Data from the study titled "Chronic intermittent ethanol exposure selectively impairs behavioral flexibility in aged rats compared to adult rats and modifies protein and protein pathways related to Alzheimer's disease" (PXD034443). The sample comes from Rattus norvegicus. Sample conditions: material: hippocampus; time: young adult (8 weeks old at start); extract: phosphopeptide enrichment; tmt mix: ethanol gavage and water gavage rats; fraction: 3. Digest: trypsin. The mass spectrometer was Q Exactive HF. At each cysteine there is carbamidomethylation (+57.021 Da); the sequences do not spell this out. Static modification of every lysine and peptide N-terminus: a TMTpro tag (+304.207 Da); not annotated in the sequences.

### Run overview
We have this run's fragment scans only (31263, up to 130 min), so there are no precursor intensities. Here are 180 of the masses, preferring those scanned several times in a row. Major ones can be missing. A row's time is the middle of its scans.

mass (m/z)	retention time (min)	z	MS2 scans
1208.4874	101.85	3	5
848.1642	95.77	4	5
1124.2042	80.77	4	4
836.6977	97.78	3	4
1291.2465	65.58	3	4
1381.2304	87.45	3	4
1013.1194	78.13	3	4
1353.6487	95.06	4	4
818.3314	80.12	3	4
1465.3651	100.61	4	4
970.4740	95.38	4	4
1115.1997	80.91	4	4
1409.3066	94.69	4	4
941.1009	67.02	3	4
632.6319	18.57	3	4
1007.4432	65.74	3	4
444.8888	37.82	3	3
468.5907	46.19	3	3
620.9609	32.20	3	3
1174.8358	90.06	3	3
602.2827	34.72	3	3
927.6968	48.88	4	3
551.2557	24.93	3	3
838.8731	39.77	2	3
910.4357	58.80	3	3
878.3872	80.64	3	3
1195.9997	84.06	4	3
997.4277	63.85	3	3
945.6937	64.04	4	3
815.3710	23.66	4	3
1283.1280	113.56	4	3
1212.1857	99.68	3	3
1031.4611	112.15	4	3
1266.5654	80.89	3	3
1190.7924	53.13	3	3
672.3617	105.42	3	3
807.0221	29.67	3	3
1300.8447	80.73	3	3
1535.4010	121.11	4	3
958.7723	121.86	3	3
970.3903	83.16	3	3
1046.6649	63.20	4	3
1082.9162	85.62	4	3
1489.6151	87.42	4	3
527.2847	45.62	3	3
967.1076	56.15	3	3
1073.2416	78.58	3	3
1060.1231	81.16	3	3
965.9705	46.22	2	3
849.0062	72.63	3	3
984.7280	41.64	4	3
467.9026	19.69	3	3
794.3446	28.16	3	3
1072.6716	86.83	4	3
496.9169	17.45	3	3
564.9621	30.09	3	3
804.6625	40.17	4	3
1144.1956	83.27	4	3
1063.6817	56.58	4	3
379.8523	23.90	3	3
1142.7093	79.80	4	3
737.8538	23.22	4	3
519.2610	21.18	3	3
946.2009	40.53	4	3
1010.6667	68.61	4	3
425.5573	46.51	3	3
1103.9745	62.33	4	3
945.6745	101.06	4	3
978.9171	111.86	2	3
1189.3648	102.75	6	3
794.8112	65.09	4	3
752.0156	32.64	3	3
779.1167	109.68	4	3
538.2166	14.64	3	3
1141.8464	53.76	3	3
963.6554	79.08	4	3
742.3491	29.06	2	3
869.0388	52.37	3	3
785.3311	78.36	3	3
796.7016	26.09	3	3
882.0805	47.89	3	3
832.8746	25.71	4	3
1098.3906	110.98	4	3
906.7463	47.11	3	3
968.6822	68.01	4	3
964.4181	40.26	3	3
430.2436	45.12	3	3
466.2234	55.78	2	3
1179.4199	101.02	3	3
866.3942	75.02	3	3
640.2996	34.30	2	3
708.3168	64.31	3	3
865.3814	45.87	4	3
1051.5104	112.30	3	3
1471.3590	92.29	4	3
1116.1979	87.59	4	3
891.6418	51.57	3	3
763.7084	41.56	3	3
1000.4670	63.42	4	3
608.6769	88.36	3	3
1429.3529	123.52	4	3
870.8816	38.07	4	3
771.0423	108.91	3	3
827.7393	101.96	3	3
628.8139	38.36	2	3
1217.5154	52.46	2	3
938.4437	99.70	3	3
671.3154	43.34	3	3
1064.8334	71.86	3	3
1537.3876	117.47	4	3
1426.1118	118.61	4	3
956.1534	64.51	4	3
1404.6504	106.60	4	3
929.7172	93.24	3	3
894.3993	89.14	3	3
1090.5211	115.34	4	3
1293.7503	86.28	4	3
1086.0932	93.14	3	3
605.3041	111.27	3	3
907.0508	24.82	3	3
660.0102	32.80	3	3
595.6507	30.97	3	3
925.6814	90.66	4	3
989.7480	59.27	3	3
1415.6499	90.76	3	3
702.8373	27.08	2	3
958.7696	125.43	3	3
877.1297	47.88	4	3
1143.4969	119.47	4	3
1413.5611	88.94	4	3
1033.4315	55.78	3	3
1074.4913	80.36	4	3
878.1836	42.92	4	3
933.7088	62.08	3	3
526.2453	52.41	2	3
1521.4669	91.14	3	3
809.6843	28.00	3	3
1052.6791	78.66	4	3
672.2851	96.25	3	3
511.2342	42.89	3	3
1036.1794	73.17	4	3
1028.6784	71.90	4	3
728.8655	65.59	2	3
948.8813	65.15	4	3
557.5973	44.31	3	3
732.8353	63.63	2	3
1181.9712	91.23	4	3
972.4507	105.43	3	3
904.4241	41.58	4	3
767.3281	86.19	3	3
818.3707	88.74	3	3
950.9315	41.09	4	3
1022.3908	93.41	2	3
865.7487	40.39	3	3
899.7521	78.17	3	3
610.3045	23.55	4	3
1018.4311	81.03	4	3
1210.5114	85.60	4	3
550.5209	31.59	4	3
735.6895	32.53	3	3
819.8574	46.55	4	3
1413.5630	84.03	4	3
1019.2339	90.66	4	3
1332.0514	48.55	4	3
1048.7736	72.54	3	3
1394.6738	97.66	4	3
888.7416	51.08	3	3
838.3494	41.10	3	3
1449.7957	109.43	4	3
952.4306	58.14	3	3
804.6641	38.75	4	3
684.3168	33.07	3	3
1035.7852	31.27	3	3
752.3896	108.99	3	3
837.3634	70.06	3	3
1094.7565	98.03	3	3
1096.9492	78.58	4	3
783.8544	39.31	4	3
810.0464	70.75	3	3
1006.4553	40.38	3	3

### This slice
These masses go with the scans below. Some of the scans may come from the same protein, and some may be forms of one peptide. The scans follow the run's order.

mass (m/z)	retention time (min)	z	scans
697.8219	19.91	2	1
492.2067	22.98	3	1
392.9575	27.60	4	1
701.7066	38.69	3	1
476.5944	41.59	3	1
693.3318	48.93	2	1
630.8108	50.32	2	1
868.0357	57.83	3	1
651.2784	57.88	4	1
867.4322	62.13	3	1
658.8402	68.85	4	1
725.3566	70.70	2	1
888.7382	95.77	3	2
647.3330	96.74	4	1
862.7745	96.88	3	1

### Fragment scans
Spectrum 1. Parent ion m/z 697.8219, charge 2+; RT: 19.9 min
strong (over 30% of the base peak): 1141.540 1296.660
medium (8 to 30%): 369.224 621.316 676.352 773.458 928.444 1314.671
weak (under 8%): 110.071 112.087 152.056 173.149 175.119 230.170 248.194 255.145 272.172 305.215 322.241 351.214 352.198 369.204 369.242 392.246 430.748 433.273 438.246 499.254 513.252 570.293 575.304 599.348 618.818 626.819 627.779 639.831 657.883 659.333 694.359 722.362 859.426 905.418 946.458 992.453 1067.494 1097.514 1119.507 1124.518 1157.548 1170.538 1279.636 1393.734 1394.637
Interpretation: SGGDTHS[Phospho]PPR - confident
What each peak is: 175.12 (y1), 272.17 (y2), 369.22 (y3), 392.25 (b1), 621.32 (b4), 722.36 (b5), 859.43 (b6), 255.15 (y2-NH3), 351.21 (y3-H2O), 352.20 (y3-NH3), 438.25 (y4-H3PO4), 575.30 (y5-H3PO4), 676.35 (y6-H3PO4), 905.42 (y9-H3PO4), 928.44 (b7-H3PO4), 513.25 (b8-H3PO4 2+), 1394.64 (parent), 110.07 (Imm-H), 112.09 (Imm-R-NH3), 305.22 (whole tag)

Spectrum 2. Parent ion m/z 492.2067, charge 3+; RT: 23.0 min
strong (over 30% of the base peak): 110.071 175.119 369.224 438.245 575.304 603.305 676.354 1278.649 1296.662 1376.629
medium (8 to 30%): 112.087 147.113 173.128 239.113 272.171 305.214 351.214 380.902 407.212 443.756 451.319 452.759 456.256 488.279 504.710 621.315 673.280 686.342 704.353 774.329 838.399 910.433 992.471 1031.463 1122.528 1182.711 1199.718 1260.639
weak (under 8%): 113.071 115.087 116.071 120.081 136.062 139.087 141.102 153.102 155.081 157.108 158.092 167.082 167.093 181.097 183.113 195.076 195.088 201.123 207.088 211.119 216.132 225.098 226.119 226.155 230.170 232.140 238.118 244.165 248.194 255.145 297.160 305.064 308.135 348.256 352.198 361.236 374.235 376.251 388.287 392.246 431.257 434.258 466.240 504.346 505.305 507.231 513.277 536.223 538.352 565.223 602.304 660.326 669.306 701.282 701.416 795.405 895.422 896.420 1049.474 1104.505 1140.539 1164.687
Compared with scan 1, the neutral mass is about 79.97 Da heavier. Recurring here: that scan's y1, y2 and y3. Moved by the same mass: scan 1's b4 to 701.28.
Interpretation: S[Phospho]GGDTHS[Phospho]PPR - confident
What each peak is: 175.12 (y1), 272.17 (y2), 369.22 (y3), 536.22 (y4), 673.28 (y5), 774.33 (y6), 701.28 (b4), 157.11 (y1-H2O), 158.09 (y1-NH3), 255.15 (y2-NH3), 351.21 (y3-H2O), 352.20 (y3-NH3), 438.25 (y4-H3PO4), 575.30 (y5-H3PO4), 676.35 (y6-H3PO4), 431.26 (b2-H3PO4), 488.28 (b3-H3PO4), 603.31 (b4-H3PO4), 704.35 (b5-H3PO4), 504.71 (b7-H3PO4 2+), 211.12 (internal TH-CO), 239.11 (internal TH), 305.06 (internal HS[Phospho]), 110.07 (Imm-H), 112.09 (Imm-R-NH3), 305.21 (whole tag)

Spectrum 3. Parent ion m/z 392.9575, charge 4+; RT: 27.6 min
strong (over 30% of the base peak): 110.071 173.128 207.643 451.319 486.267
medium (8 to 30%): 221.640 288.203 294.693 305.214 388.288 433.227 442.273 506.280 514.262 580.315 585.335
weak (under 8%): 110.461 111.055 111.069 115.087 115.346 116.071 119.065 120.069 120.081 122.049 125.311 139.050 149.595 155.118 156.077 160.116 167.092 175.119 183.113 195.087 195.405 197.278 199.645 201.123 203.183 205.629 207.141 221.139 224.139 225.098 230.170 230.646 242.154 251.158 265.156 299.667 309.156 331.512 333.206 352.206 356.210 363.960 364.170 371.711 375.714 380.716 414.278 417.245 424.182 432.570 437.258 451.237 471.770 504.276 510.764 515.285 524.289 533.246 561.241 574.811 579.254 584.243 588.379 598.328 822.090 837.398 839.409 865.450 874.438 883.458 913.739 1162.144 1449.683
Interpretation: HSS[Phospho]LGDHK - confident
What each peak is: 451.32 (y1), 588.38 (y2), 294.69 (y2 2+), 352.21 (y3 2+), 380.72 (y4 2+), 437.26 (y5 2+), 442.27 (b1), 221.64 (b1 2+), 265.16 (b2 2+), 371.71 (y4-H2O 2+), 471.77 (y6-H3PO4 2+), 515.29 (y7-H3PO4 2+), 598.33 (b3-H3PO4), 299.67 (b3-H3PO4 2+), 356.21 (b4-H3PO4 2+), 883.46 (b6-H3PO4), 510.76 (b7-H3PO4 2+), 414.28 (a1), 110.07 (Imm-H), 305.21 (whole tag)

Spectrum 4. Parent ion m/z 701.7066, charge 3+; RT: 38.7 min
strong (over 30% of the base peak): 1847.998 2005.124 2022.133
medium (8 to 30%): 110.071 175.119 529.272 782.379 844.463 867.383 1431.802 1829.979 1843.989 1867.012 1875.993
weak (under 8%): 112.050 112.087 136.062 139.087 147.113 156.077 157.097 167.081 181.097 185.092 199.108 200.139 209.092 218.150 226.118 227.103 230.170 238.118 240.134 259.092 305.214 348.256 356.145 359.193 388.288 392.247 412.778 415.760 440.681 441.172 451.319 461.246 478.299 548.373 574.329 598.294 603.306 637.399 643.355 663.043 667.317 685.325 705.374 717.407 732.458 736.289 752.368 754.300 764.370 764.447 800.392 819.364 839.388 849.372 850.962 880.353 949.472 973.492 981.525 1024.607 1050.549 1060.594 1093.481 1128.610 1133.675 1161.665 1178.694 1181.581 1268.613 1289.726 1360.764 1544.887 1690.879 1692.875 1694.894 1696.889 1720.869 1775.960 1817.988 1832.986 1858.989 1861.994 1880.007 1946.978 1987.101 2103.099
Interpretation: KSMS[Phospho]HQAAIASQR - confident
What each peak is: 175.12 (y1), 461.25 (y4), 574.33 (y5), 844.46 (y8), 981.53 (y9), 412.78 (b2 2+), 478.30 (b3 2+), 1050.55 (y10-H3PO4), 1181.58 (y11-H3PO4), 1268.61 (y12-H3PO4), 1024.61 (b4-H3PO4), 1161.67 (b5-H3PO4), 1289.73 (b6-H3PO4), 1360.76 (b7-H3PO4), 1431.80 (b8-H3PO4), 1544.89 (b9-H3PO4), 2103.10 (parent), 110.07 (Imm-H), 112.09 (Imm-R-NH3), 305.21 (whole tag)

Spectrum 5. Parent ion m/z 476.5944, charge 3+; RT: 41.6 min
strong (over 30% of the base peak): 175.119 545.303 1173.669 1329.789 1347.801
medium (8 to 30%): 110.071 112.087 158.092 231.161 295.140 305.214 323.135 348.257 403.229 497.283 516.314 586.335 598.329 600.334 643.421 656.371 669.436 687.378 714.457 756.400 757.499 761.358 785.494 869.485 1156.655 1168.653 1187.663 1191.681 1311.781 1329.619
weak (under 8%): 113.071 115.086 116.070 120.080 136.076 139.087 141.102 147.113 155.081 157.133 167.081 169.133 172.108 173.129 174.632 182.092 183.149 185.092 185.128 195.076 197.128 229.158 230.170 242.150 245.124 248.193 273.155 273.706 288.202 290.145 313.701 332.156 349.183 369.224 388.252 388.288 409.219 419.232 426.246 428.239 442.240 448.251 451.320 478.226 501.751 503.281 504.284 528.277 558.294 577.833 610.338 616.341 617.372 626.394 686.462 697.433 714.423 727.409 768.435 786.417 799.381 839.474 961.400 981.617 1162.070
Interpretation: RIS[Phospho]AAPVSSR - confident
What each peak is: 175.12 (y1), 349.18 (y3), 448.25 (y4), 545.30 (y5), 273.16 (y5 2+), 616.34 (y6), 687.38 (y7), 231.16 (b1 2+), 442.24 (b5 2+), 158.09 (y1-NH3), 245.12 (y2-NH3), 332.16 (y3-NH3), 528.28 (y5-NH3), 598.33 (y6-H2O), 756.40 (y8-H3PO4), 869.49 (y9-H3PO4), 643.42 (b3-H3PO4), 714.46 (b4-H3PO4), 785.49 (b5-H3PO4), 981.62 (b7-H3PO4), 112.09 (Imm-R-NH3), 305.21 (whole tag)

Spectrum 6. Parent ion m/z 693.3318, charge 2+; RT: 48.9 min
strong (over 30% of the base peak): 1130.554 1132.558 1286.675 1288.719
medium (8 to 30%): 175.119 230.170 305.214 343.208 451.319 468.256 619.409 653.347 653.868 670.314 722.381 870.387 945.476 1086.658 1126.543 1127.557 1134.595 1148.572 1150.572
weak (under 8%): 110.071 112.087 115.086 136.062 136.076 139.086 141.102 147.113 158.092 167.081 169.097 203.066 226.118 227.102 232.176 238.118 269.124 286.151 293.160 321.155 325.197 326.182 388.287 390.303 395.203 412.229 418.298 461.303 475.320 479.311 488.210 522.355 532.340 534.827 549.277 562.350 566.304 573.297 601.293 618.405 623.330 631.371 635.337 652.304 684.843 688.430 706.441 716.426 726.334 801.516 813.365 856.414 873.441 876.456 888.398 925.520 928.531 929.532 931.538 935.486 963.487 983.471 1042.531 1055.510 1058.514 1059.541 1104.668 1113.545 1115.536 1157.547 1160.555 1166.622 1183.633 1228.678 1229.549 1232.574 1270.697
Interpretation: LGSCPGS[Phospho]PAR - probable
What each peak is: 175.12 (y1), 343.21 (y3), 418.30 (b1), 475.32 (b2), 562.35 (b3), 722.38 (b4), 876.46 (b6), 158.09 (y1-NH3), 325.20 (y3-H2O), 326.18 (y3-NH3), 412.23 (y4-H3PO4), 566.30 (y6-H3PO4), 726.33 (y7-H3PO4), 813.37 (y8-H3PO4), 870.39 (y9-H3PO4), 945.48 (b7-H3PO4), 1042.53 (b8-H3PO4), 390.30 (a1), 112.09 (Imm-R-NH3), 305.21 (whole tag)

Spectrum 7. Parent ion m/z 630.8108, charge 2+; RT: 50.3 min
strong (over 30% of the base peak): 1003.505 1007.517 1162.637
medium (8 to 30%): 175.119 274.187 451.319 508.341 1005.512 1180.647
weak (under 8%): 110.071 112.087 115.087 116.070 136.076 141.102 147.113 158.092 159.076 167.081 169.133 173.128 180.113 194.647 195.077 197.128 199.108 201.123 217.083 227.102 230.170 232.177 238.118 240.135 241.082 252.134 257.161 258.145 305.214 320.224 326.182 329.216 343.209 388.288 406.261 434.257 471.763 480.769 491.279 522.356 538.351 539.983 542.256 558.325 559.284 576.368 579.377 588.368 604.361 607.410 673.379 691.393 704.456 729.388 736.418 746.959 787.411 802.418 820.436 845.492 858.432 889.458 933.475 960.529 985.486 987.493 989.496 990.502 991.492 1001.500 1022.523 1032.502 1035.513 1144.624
Interpretation: EGLSES[Phospho]VR - confident
What each peak is: 175.12 (y1), 274.19 (y2), 434.26 (b1), 491.28 (b2), 604.36 (b3), 691.39 (b4), 820.44 (b5), 158.09 (y1-NH3), 257.16 (y2-NH3), 343.21 (y3-H3PO4), 559.28 (y5-H3PO4), 729.39 (y7-H3PO4), 673.38 (b4-H2O), 802.42 (b5-H2O), 889.46 (b6-H3PO4), 406.26 (a1), 576.37 (a3), 112.09 (Imm-R-NH3), 305.21 (whole tag)

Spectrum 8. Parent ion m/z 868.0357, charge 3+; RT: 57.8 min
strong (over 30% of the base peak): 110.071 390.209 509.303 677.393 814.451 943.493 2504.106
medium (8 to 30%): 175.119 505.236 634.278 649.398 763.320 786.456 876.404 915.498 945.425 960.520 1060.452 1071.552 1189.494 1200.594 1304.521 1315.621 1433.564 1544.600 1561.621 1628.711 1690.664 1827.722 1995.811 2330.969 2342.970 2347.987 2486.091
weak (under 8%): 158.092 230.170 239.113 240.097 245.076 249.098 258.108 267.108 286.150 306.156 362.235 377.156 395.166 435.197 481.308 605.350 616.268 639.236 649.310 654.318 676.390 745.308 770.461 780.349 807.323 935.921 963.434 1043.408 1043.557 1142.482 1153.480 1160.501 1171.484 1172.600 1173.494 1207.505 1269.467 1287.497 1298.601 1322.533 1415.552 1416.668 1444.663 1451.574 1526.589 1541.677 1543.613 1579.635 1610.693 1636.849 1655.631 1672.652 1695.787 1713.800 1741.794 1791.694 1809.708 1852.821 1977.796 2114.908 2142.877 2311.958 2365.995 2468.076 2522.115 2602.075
Interpretation: GFPAHEQEDEDS[Phospho]LEEDSQR - confident
What each peak is: 175.12 (y1), 390.21 (y3), 505.24 (y4), 634.28 (y5), 763.32 (y6), 876.40 (y7), 1043.41 (y8), 362.24 (b1), 509.30 (b2), 677.39 (b4), 814.45 (b5), 943.49 (b6), 1071.55 (b7), 1200.59 (b8), 1315.62 (b9), 1444.66 (b10), 780.35 (b11 2+), 158.09 (y1-NH3), 286.15 (y2-NH3), 616.27 (y5-H2O), 745.31 (y6-H2O), 945.43 (y8-H3PO4), 1060.45 (y9-H3PO4), 1189.49 (y10-H3PO4), 1269.47 (y10-H2O), 1304.52 (y11-H3PO4), 1433.56 (y12-H3PO4), 1561.62 (y13-H3PO4), 1690.66 (y14-H3PO4), 1827.72 (y15-H3PO4), 1995.81 (y17-H3PO4), 2142.88 (y18-H3PO4), 1298.60 (b9-NH3), 649.31 (b9-H2O 2+), 1541.68 (b11-H2O), 1628.71 (b12-H3PO4), 1741.79 (b13-H3PO4), 935.92 (b14-H3PO4 2+), 2114.91 (b16-H3PO4), 481.31 (a2), 649.40 (a4), 786.46 (a5), 915.50 (a6), 1043.56 (a7), 1172.60 (a8), 1416.67 (a10), 2602.08 (parent), 239.11 (internal HE-CO), 240.10 (internal EQ-H2O), 245.08 (internal ED), 249.10 (internal HE-H2O), 258.11 (internal EQ), 267.11 (internal HE), 306.16 (internal PAH), 377.16 (internal HEQ-H2O), 395.17 (internal HEQ), 435.20 (internal PAHE), 110.07 (Imm-H)

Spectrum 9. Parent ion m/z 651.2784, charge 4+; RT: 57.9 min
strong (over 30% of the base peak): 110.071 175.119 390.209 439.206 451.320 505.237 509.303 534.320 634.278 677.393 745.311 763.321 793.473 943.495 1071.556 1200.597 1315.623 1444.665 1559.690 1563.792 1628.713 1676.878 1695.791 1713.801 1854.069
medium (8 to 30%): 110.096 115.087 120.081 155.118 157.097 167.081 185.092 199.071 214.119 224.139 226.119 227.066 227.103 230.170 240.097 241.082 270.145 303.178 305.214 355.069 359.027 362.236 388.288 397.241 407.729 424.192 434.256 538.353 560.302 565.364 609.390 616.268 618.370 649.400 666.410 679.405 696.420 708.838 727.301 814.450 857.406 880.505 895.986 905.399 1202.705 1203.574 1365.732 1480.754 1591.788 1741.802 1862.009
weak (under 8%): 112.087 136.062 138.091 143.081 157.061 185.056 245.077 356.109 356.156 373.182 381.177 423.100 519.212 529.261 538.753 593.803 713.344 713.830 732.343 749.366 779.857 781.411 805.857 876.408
Same neutral mass as scan 8, at another charge and at about the same time. Shared peaks include scan 8's b9, b10, y1, y3, y4, y5, y6 and y7.
Interpretation: GFPAHEQEDEDS[Phospho]LEEDSQR - confident
What each peak is: 175.12 (y1), 303.18 (y2), 390.21 (y3), 505.24 (y4), 634.28 (y5), 763.32 (y6), 876.41 (y7), 362.24 (b1), 509.30 (b2), 677.39 (b4), 814.45 (b5), 407.73 (b5 2+), 943.50 (b6), 1071.56 (b7), 1200.60 (b8), 1315.62 (b9), 1444.67 (b10), 1559.69 (b11), 373.18 (y3-NH3), 616.27 (y5-H2O), 745.31 (y6-H2O), 713.83 (b10-H2O 2+), 1628.71 (b12-H3PO4), 1741.80 (b13-H3PO4), 649.40 (a4), 227.07 (internal ED-H2O), 245.08 (internal ED), 110.07 (Imm-H), 112.09 (Imm-R-NH3), 120.08 (Imm-F), 305.21 (whole tag)

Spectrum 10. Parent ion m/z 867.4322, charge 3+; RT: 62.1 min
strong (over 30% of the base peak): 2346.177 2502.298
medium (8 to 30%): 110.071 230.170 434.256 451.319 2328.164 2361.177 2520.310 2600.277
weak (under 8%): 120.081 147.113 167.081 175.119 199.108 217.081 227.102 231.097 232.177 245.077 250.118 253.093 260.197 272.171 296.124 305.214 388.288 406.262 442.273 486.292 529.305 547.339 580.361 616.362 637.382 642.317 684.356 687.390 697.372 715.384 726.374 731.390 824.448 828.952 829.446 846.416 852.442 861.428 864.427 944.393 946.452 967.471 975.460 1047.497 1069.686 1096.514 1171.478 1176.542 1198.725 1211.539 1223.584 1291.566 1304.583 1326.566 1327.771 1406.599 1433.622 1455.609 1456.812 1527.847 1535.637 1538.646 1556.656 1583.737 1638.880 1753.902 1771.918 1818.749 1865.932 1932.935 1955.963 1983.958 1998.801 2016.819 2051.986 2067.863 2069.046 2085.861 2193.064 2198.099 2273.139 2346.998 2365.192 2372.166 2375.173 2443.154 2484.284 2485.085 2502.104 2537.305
Interpretation: EIS[Phospho]DDEAEEEKGEK - confident
What each peak is: 451.32 (y1), 580.36 (y2), 637.38 (y3), 1069.69 (y4), 1198.73 (y5), 1327.77 (y6), 1456.81 (y7), 1527.85 (y8), 828.95 (y9 2+), 1771.92 (y10), 434.26 (b1), 547.34 (b2), 944.39 (b5), 1638.88 (y9-H2O), 1753.90 (y10-H2O), 1955.96 (y12-H3PO4), 2069.05 (y13-H3PO4), 616.36 (b3-H3PO4), 731.39 (b4-H3PO4), 846.42 (b5-H3PO4), 975.46 (b6-H3PO4), 1304.58 (b9-H3PO4), 1433.62 (b10-H3PO4), 1865.93 (b11-H3PO4), 2051.99 (b13-H3PO4), 406.26 (a1), 861.43 (parent-H2O 3+), 2600.28 (parent), 305.21 (whole tag)

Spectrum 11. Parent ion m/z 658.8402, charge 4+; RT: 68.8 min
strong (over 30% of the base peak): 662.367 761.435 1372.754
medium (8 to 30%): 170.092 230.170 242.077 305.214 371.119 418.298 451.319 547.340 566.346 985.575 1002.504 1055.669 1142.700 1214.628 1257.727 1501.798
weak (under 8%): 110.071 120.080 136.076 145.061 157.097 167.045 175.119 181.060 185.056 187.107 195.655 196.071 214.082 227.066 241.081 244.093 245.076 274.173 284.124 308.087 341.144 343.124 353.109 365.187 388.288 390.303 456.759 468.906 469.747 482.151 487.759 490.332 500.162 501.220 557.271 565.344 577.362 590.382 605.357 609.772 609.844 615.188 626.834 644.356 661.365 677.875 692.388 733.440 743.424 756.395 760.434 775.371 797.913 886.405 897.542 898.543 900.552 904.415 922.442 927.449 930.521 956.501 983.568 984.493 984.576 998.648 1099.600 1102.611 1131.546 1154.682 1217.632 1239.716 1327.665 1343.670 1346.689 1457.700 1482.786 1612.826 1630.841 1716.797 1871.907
Interpretation: IEDVGS[Dehydrated]DEEDDSGKDK - likely; else IEDVGSD[Dehydrated]EEDDSGKDK - unlikely
What each peak is for the first candidate: 451.32 (y1), 566.35 (y2), 998.65 (y3), 1055.67 (y4), 1142.70 (y5), 1257.73 (y6), 1372.75 (y7), 1501.80 (y8), 1630.84 (y9), 1871.91 (y12), 418.30 (b1), 547.34 (b2), 662.37 (b3), 761.44 (b4), 1002.50 (b7), 1131.55 (b8), 1239.72 (y6-H2O), 677.88 (y7-H2O 2+), 1612.83 (y9-H2O), 927.45 (y12-H2O 2+), 644.36 (b3-H2O), 743.42 (b4-H2O), 984.49 (b7-H2O), 390.30 (a1), 733.44 (a4), 145.06 (internal SG), 157.10 (internal VG), 167.05 (internal S[Dehydrated]D-H2O), 185.06 (internal S[Dehydrated]D), 227.07 (internal ED-H2O), 242.08 (internal GS[Dehydrated]D), 245.08 (internal ED), 341.14 (internal DVGS[Dehydrated]), 371.12 (internal GS[Dehydrated]DE), 490.33 (internal GK), 577.36 (internal SGK), 605.36 (internal GKD), 692.39 (internal DSGK), 305.21 (whole tag)

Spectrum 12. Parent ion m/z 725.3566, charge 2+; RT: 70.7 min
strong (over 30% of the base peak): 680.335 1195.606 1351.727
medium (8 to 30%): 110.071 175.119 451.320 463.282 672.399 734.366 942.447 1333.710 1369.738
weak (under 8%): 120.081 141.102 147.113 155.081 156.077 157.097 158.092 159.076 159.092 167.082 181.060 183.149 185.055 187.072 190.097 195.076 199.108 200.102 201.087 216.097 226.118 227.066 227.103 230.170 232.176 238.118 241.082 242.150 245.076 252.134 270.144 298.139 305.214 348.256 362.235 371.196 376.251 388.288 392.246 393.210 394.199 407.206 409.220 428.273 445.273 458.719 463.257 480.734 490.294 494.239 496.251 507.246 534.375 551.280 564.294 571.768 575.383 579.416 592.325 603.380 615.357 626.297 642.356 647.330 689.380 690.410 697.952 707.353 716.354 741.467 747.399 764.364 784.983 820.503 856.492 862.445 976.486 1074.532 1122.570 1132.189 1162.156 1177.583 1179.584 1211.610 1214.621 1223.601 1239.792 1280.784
Interpretation: ANLS[Phospho]PSSSFR - confident
What each peak is: 175.12 (y1), 409.22 (y3), 496.25 (y4), 680.34 (y6), 376.25 (b1), 490.29 (b2), 603.38 (b3), 158.09 (y1-NH3), 862.45 (y8-H3PO4), 976.49 (y9-H3PO4), 672.40 (b4-H3PO4), 856.49 (b6-H3PO4), 348.26 (a1), 575.38 (a3), 716.35 (parent-H2O 2+), 120.08 (Imm-F), 305.21 (whole tag)

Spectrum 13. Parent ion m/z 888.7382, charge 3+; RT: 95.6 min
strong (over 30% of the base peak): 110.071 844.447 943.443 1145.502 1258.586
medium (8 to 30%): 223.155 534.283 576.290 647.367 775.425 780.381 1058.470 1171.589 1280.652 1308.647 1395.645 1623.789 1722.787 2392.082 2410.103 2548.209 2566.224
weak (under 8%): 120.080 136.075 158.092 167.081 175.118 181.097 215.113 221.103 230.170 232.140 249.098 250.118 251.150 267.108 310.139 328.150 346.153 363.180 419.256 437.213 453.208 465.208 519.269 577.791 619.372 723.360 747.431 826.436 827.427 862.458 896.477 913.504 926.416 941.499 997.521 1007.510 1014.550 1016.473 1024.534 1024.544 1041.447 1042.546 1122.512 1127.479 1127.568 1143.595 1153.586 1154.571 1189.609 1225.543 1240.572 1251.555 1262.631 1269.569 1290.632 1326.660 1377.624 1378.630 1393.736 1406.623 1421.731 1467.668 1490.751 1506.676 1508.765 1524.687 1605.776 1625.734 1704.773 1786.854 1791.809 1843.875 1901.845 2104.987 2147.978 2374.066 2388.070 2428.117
Interpretation: NDLQS[Phospho]PTEHISDYGFGGVMGR - confident
What each peak is: 175.12 (y1), 232.14 (y2), 363.18 (y3), 519.27 (y5), 576.29 (y6), 723.36 (y7), 780.38 (y8), 943.44 (y9), 1058.47 (y10), 1145.50 (y11), 1258.59 (y12), 1395.65 (y13), 1524.69 (y14), 1625.73 (y15), 1722.79 (y16), 419.26 (b1), 534.28 (b2), 647.37 (b3), 775.43 (b4), 1269.57 (b8), 1406.62 (b9), 158.09 (y1-NH3), 215.11 (y2-NH3), 346.15 (y3-NH3), 926.42 (y9-NH3), 1041.45 (y10-NH3), 1240.57 (y12-H2O), 1377.62 (y13-H2O), 1506.68 (y14-H2O), 1791.81 (y17-H3PO4), 2147.98 (y20-H3PO4), 844.45 (b5-H3PO4), 941.50 (b6-H3PO4), 1042.55 (b7-H3PO4), 1122.51 (b7-H2O), 1171.59 (b8-H3PO4), 1251.56 (b8-H2O), 1308.65 (b9-H3PO4), 1421.73 (b10-H3PO4), 1508.77 (b11-H3PO4), 1623.79 (b12-H3PO4), 1786.85 (b13-H3PO4), 1843.88 (b14-H3PO4), 2104.99 (b17-H3PO4), 619.37 (a3), 747.43 (a4), 1378.63 (a9), 223.16 (internal HI-CO), 249.10 (internal EH-H2O), 251.15 (internal HI), 267.11 (internal EH), 310.14 (internal PTE-H2O), 328.15 (internal PTE), 453.21 (internal HISD), 465.21 (internal PTEH), 110.07 (Imm-H), 120.08 (Imm-F), 136.08 (Imm-Y)

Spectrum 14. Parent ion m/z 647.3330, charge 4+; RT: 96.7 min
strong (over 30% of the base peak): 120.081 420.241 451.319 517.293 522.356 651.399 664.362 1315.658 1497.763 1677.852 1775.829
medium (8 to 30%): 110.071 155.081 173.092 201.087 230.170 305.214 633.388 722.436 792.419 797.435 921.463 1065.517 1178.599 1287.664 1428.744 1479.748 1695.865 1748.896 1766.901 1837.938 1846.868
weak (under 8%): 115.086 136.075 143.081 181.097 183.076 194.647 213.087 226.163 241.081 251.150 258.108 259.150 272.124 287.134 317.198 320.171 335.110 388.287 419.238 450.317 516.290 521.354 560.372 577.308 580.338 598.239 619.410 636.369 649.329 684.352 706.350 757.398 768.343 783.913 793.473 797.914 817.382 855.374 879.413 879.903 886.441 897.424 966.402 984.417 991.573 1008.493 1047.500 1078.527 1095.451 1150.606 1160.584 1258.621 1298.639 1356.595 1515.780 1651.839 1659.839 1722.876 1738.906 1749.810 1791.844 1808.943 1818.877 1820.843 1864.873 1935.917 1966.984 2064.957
Interpretation: DPFQESGLHLS[Phospho]PTAAEAK - confident
What each peak is: 451.32 (y1), 226.16 (y1 2+), 522.36 (y2), 651.40 (y3), 722.44 (y4), 793.47 (y5), 991.57 (y7), 420.24 (b1), 517.29 (b2), 664.36 (b3), 792.42 (b4), 921.46 (b5), 1008.49 (b6), 1065.52 (b7), 1178.60 (b8), 1315.66 (b9), 1428.74 (b10), 897.42 (b13 2+), 1864.87 (b14), 1935.92 (b15), 2064.96 (b16), 633.39 (y3-H2O), 317.20 (y3-H2O 2+), 1047.50 (b7-H2O), 1160.58 (b8-H2O), 1298.64 (b9-NH3), 649.33 (b9-H2O 2+), 1497.76 (b11-H3PO4), 797.91 (b12-H3PO4 2+), 1695.87 (b13-H3PO4), 1775.83 (b13-H2O), 1766.90 (b14-H3PO4), 1846.87 (b14-H2O), 1837.94 (b15-H3PO4), 1966.98 (b16-H3PO4), 636.37 (a3), 1150.61 (a8), 1287.66 (a9), 115.09 (internal AA-CO), 143.08 (internal AA), 155.08 (internal TA-H2O), 173.09 (internal TA), 183.08 (internal AE-H2O), 201.09 (internal AE), 251.15 (internal LH), 258.11 (internal QE), 272.12 (internal AAE), 110.07 (Imm-H), 120.08 (Imm-F), 305.21 (whole tag)

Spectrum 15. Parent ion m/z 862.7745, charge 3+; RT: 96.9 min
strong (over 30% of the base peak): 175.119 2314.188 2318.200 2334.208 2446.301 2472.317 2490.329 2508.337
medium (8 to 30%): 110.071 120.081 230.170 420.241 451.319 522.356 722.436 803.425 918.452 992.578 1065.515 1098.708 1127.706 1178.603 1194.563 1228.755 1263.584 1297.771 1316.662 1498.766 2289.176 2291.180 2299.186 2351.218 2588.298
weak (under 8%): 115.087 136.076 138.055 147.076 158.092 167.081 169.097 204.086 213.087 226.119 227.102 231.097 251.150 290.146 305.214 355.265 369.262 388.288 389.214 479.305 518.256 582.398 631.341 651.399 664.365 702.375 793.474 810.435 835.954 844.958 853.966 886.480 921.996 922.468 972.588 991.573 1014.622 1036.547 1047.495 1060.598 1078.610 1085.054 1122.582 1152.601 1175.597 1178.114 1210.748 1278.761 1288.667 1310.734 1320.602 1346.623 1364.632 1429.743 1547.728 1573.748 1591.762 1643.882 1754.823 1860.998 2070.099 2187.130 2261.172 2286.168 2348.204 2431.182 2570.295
Same neutral mass as scan 14, at another charge and at about the same time. The peaks in common include that scan's b7, b8, y1, y2, y3, y4, y5 and y7.
Interpretation: DPFQESGLHLS[Phospho]PTAAEAK - probable
What each peak is: 451.32 (y1), 522.36 (y2), 651.40 (y3), 722.44 (y4), 793.47 (y5), 991.57 (y7), 420.24 (b1), 664.37 (b3), 1065.52 (b7), 1178.60 (b8), 1060.60 (y8-H3PO4), 1310.73 (y10-H3PO4), 110.07 (Imm-H), 120.08 (Imm-F), 305.21 (whole tag)

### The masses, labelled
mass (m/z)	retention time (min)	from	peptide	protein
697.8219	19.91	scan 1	SGGDTHS[Phospho]PPR	Srgap3
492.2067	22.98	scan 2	S[Phospho]GGDTHS[Phospho]PPR	Srgap3
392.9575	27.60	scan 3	HSS[Phospho]LGDHK	Srgap3
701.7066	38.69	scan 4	KSMS[Phospho]HQAAIASQR	Vps26b
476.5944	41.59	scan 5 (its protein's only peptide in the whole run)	RIS[Phospho]AAPVSSR	Pik3c2b (rests on one peptide)
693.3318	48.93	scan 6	LGSCPGS[Phospho]PAR	Nacad
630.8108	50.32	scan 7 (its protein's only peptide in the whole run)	EGLSES[Phospho]VR	Ulk3 (rests on one peptide)
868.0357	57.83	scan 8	GFPAHEQEDEDS[Phospho]LEEDSQR	Nacad
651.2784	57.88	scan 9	GFPAHEQEDEDS[Phospho]LEEDSQR	Nacad
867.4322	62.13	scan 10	EIS[Phospho]DDEAEEEKGEK	Hsp90ab1
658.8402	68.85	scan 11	IEDVGS[Dehydrated]DEEDDSGKDK (site uncertain)	Hsp90ab1
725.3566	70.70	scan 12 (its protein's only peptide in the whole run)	ANLS[Phospho]PSSSFR	Arhgef19 (rests on one peptide)
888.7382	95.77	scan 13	NDLQS[Phospho]PTEHISDYGFGGVMGR	Srgap3
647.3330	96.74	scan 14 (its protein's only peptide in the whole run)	DPFQESGLHLS[Phospho]PTAAEAK	Nherf2 (rests on one peptide)
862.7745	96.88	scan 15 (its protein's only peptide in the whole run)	DPFQESGLHLS[Phospho]PTAAEAK	Nherf2 (rests on one peptide)

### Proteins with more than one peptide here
- Scans 1, 2, 3 and 13: 3 peptides of SLIT-ROBO Rho GTPase activating protein 3 (Srgap3, A0A8I6GHT9). These scans cover residues 838-858, 873-882 and 951-958 of its 1104 residues.
- Scans 6, 8 and 9: 2 peptides of NAC alpha domain containing (Nacad, A0ABK0L8A8). These scans cover residues 1265-1274 and 1453-1471 of its 1670 residues.
- Scans 10 and 11: 2 peptides of Heat shock protein HSP 90-beta (Hsp90ab1, P34058). These scans cover residues 224-237 and 250-265 of its 724 residues.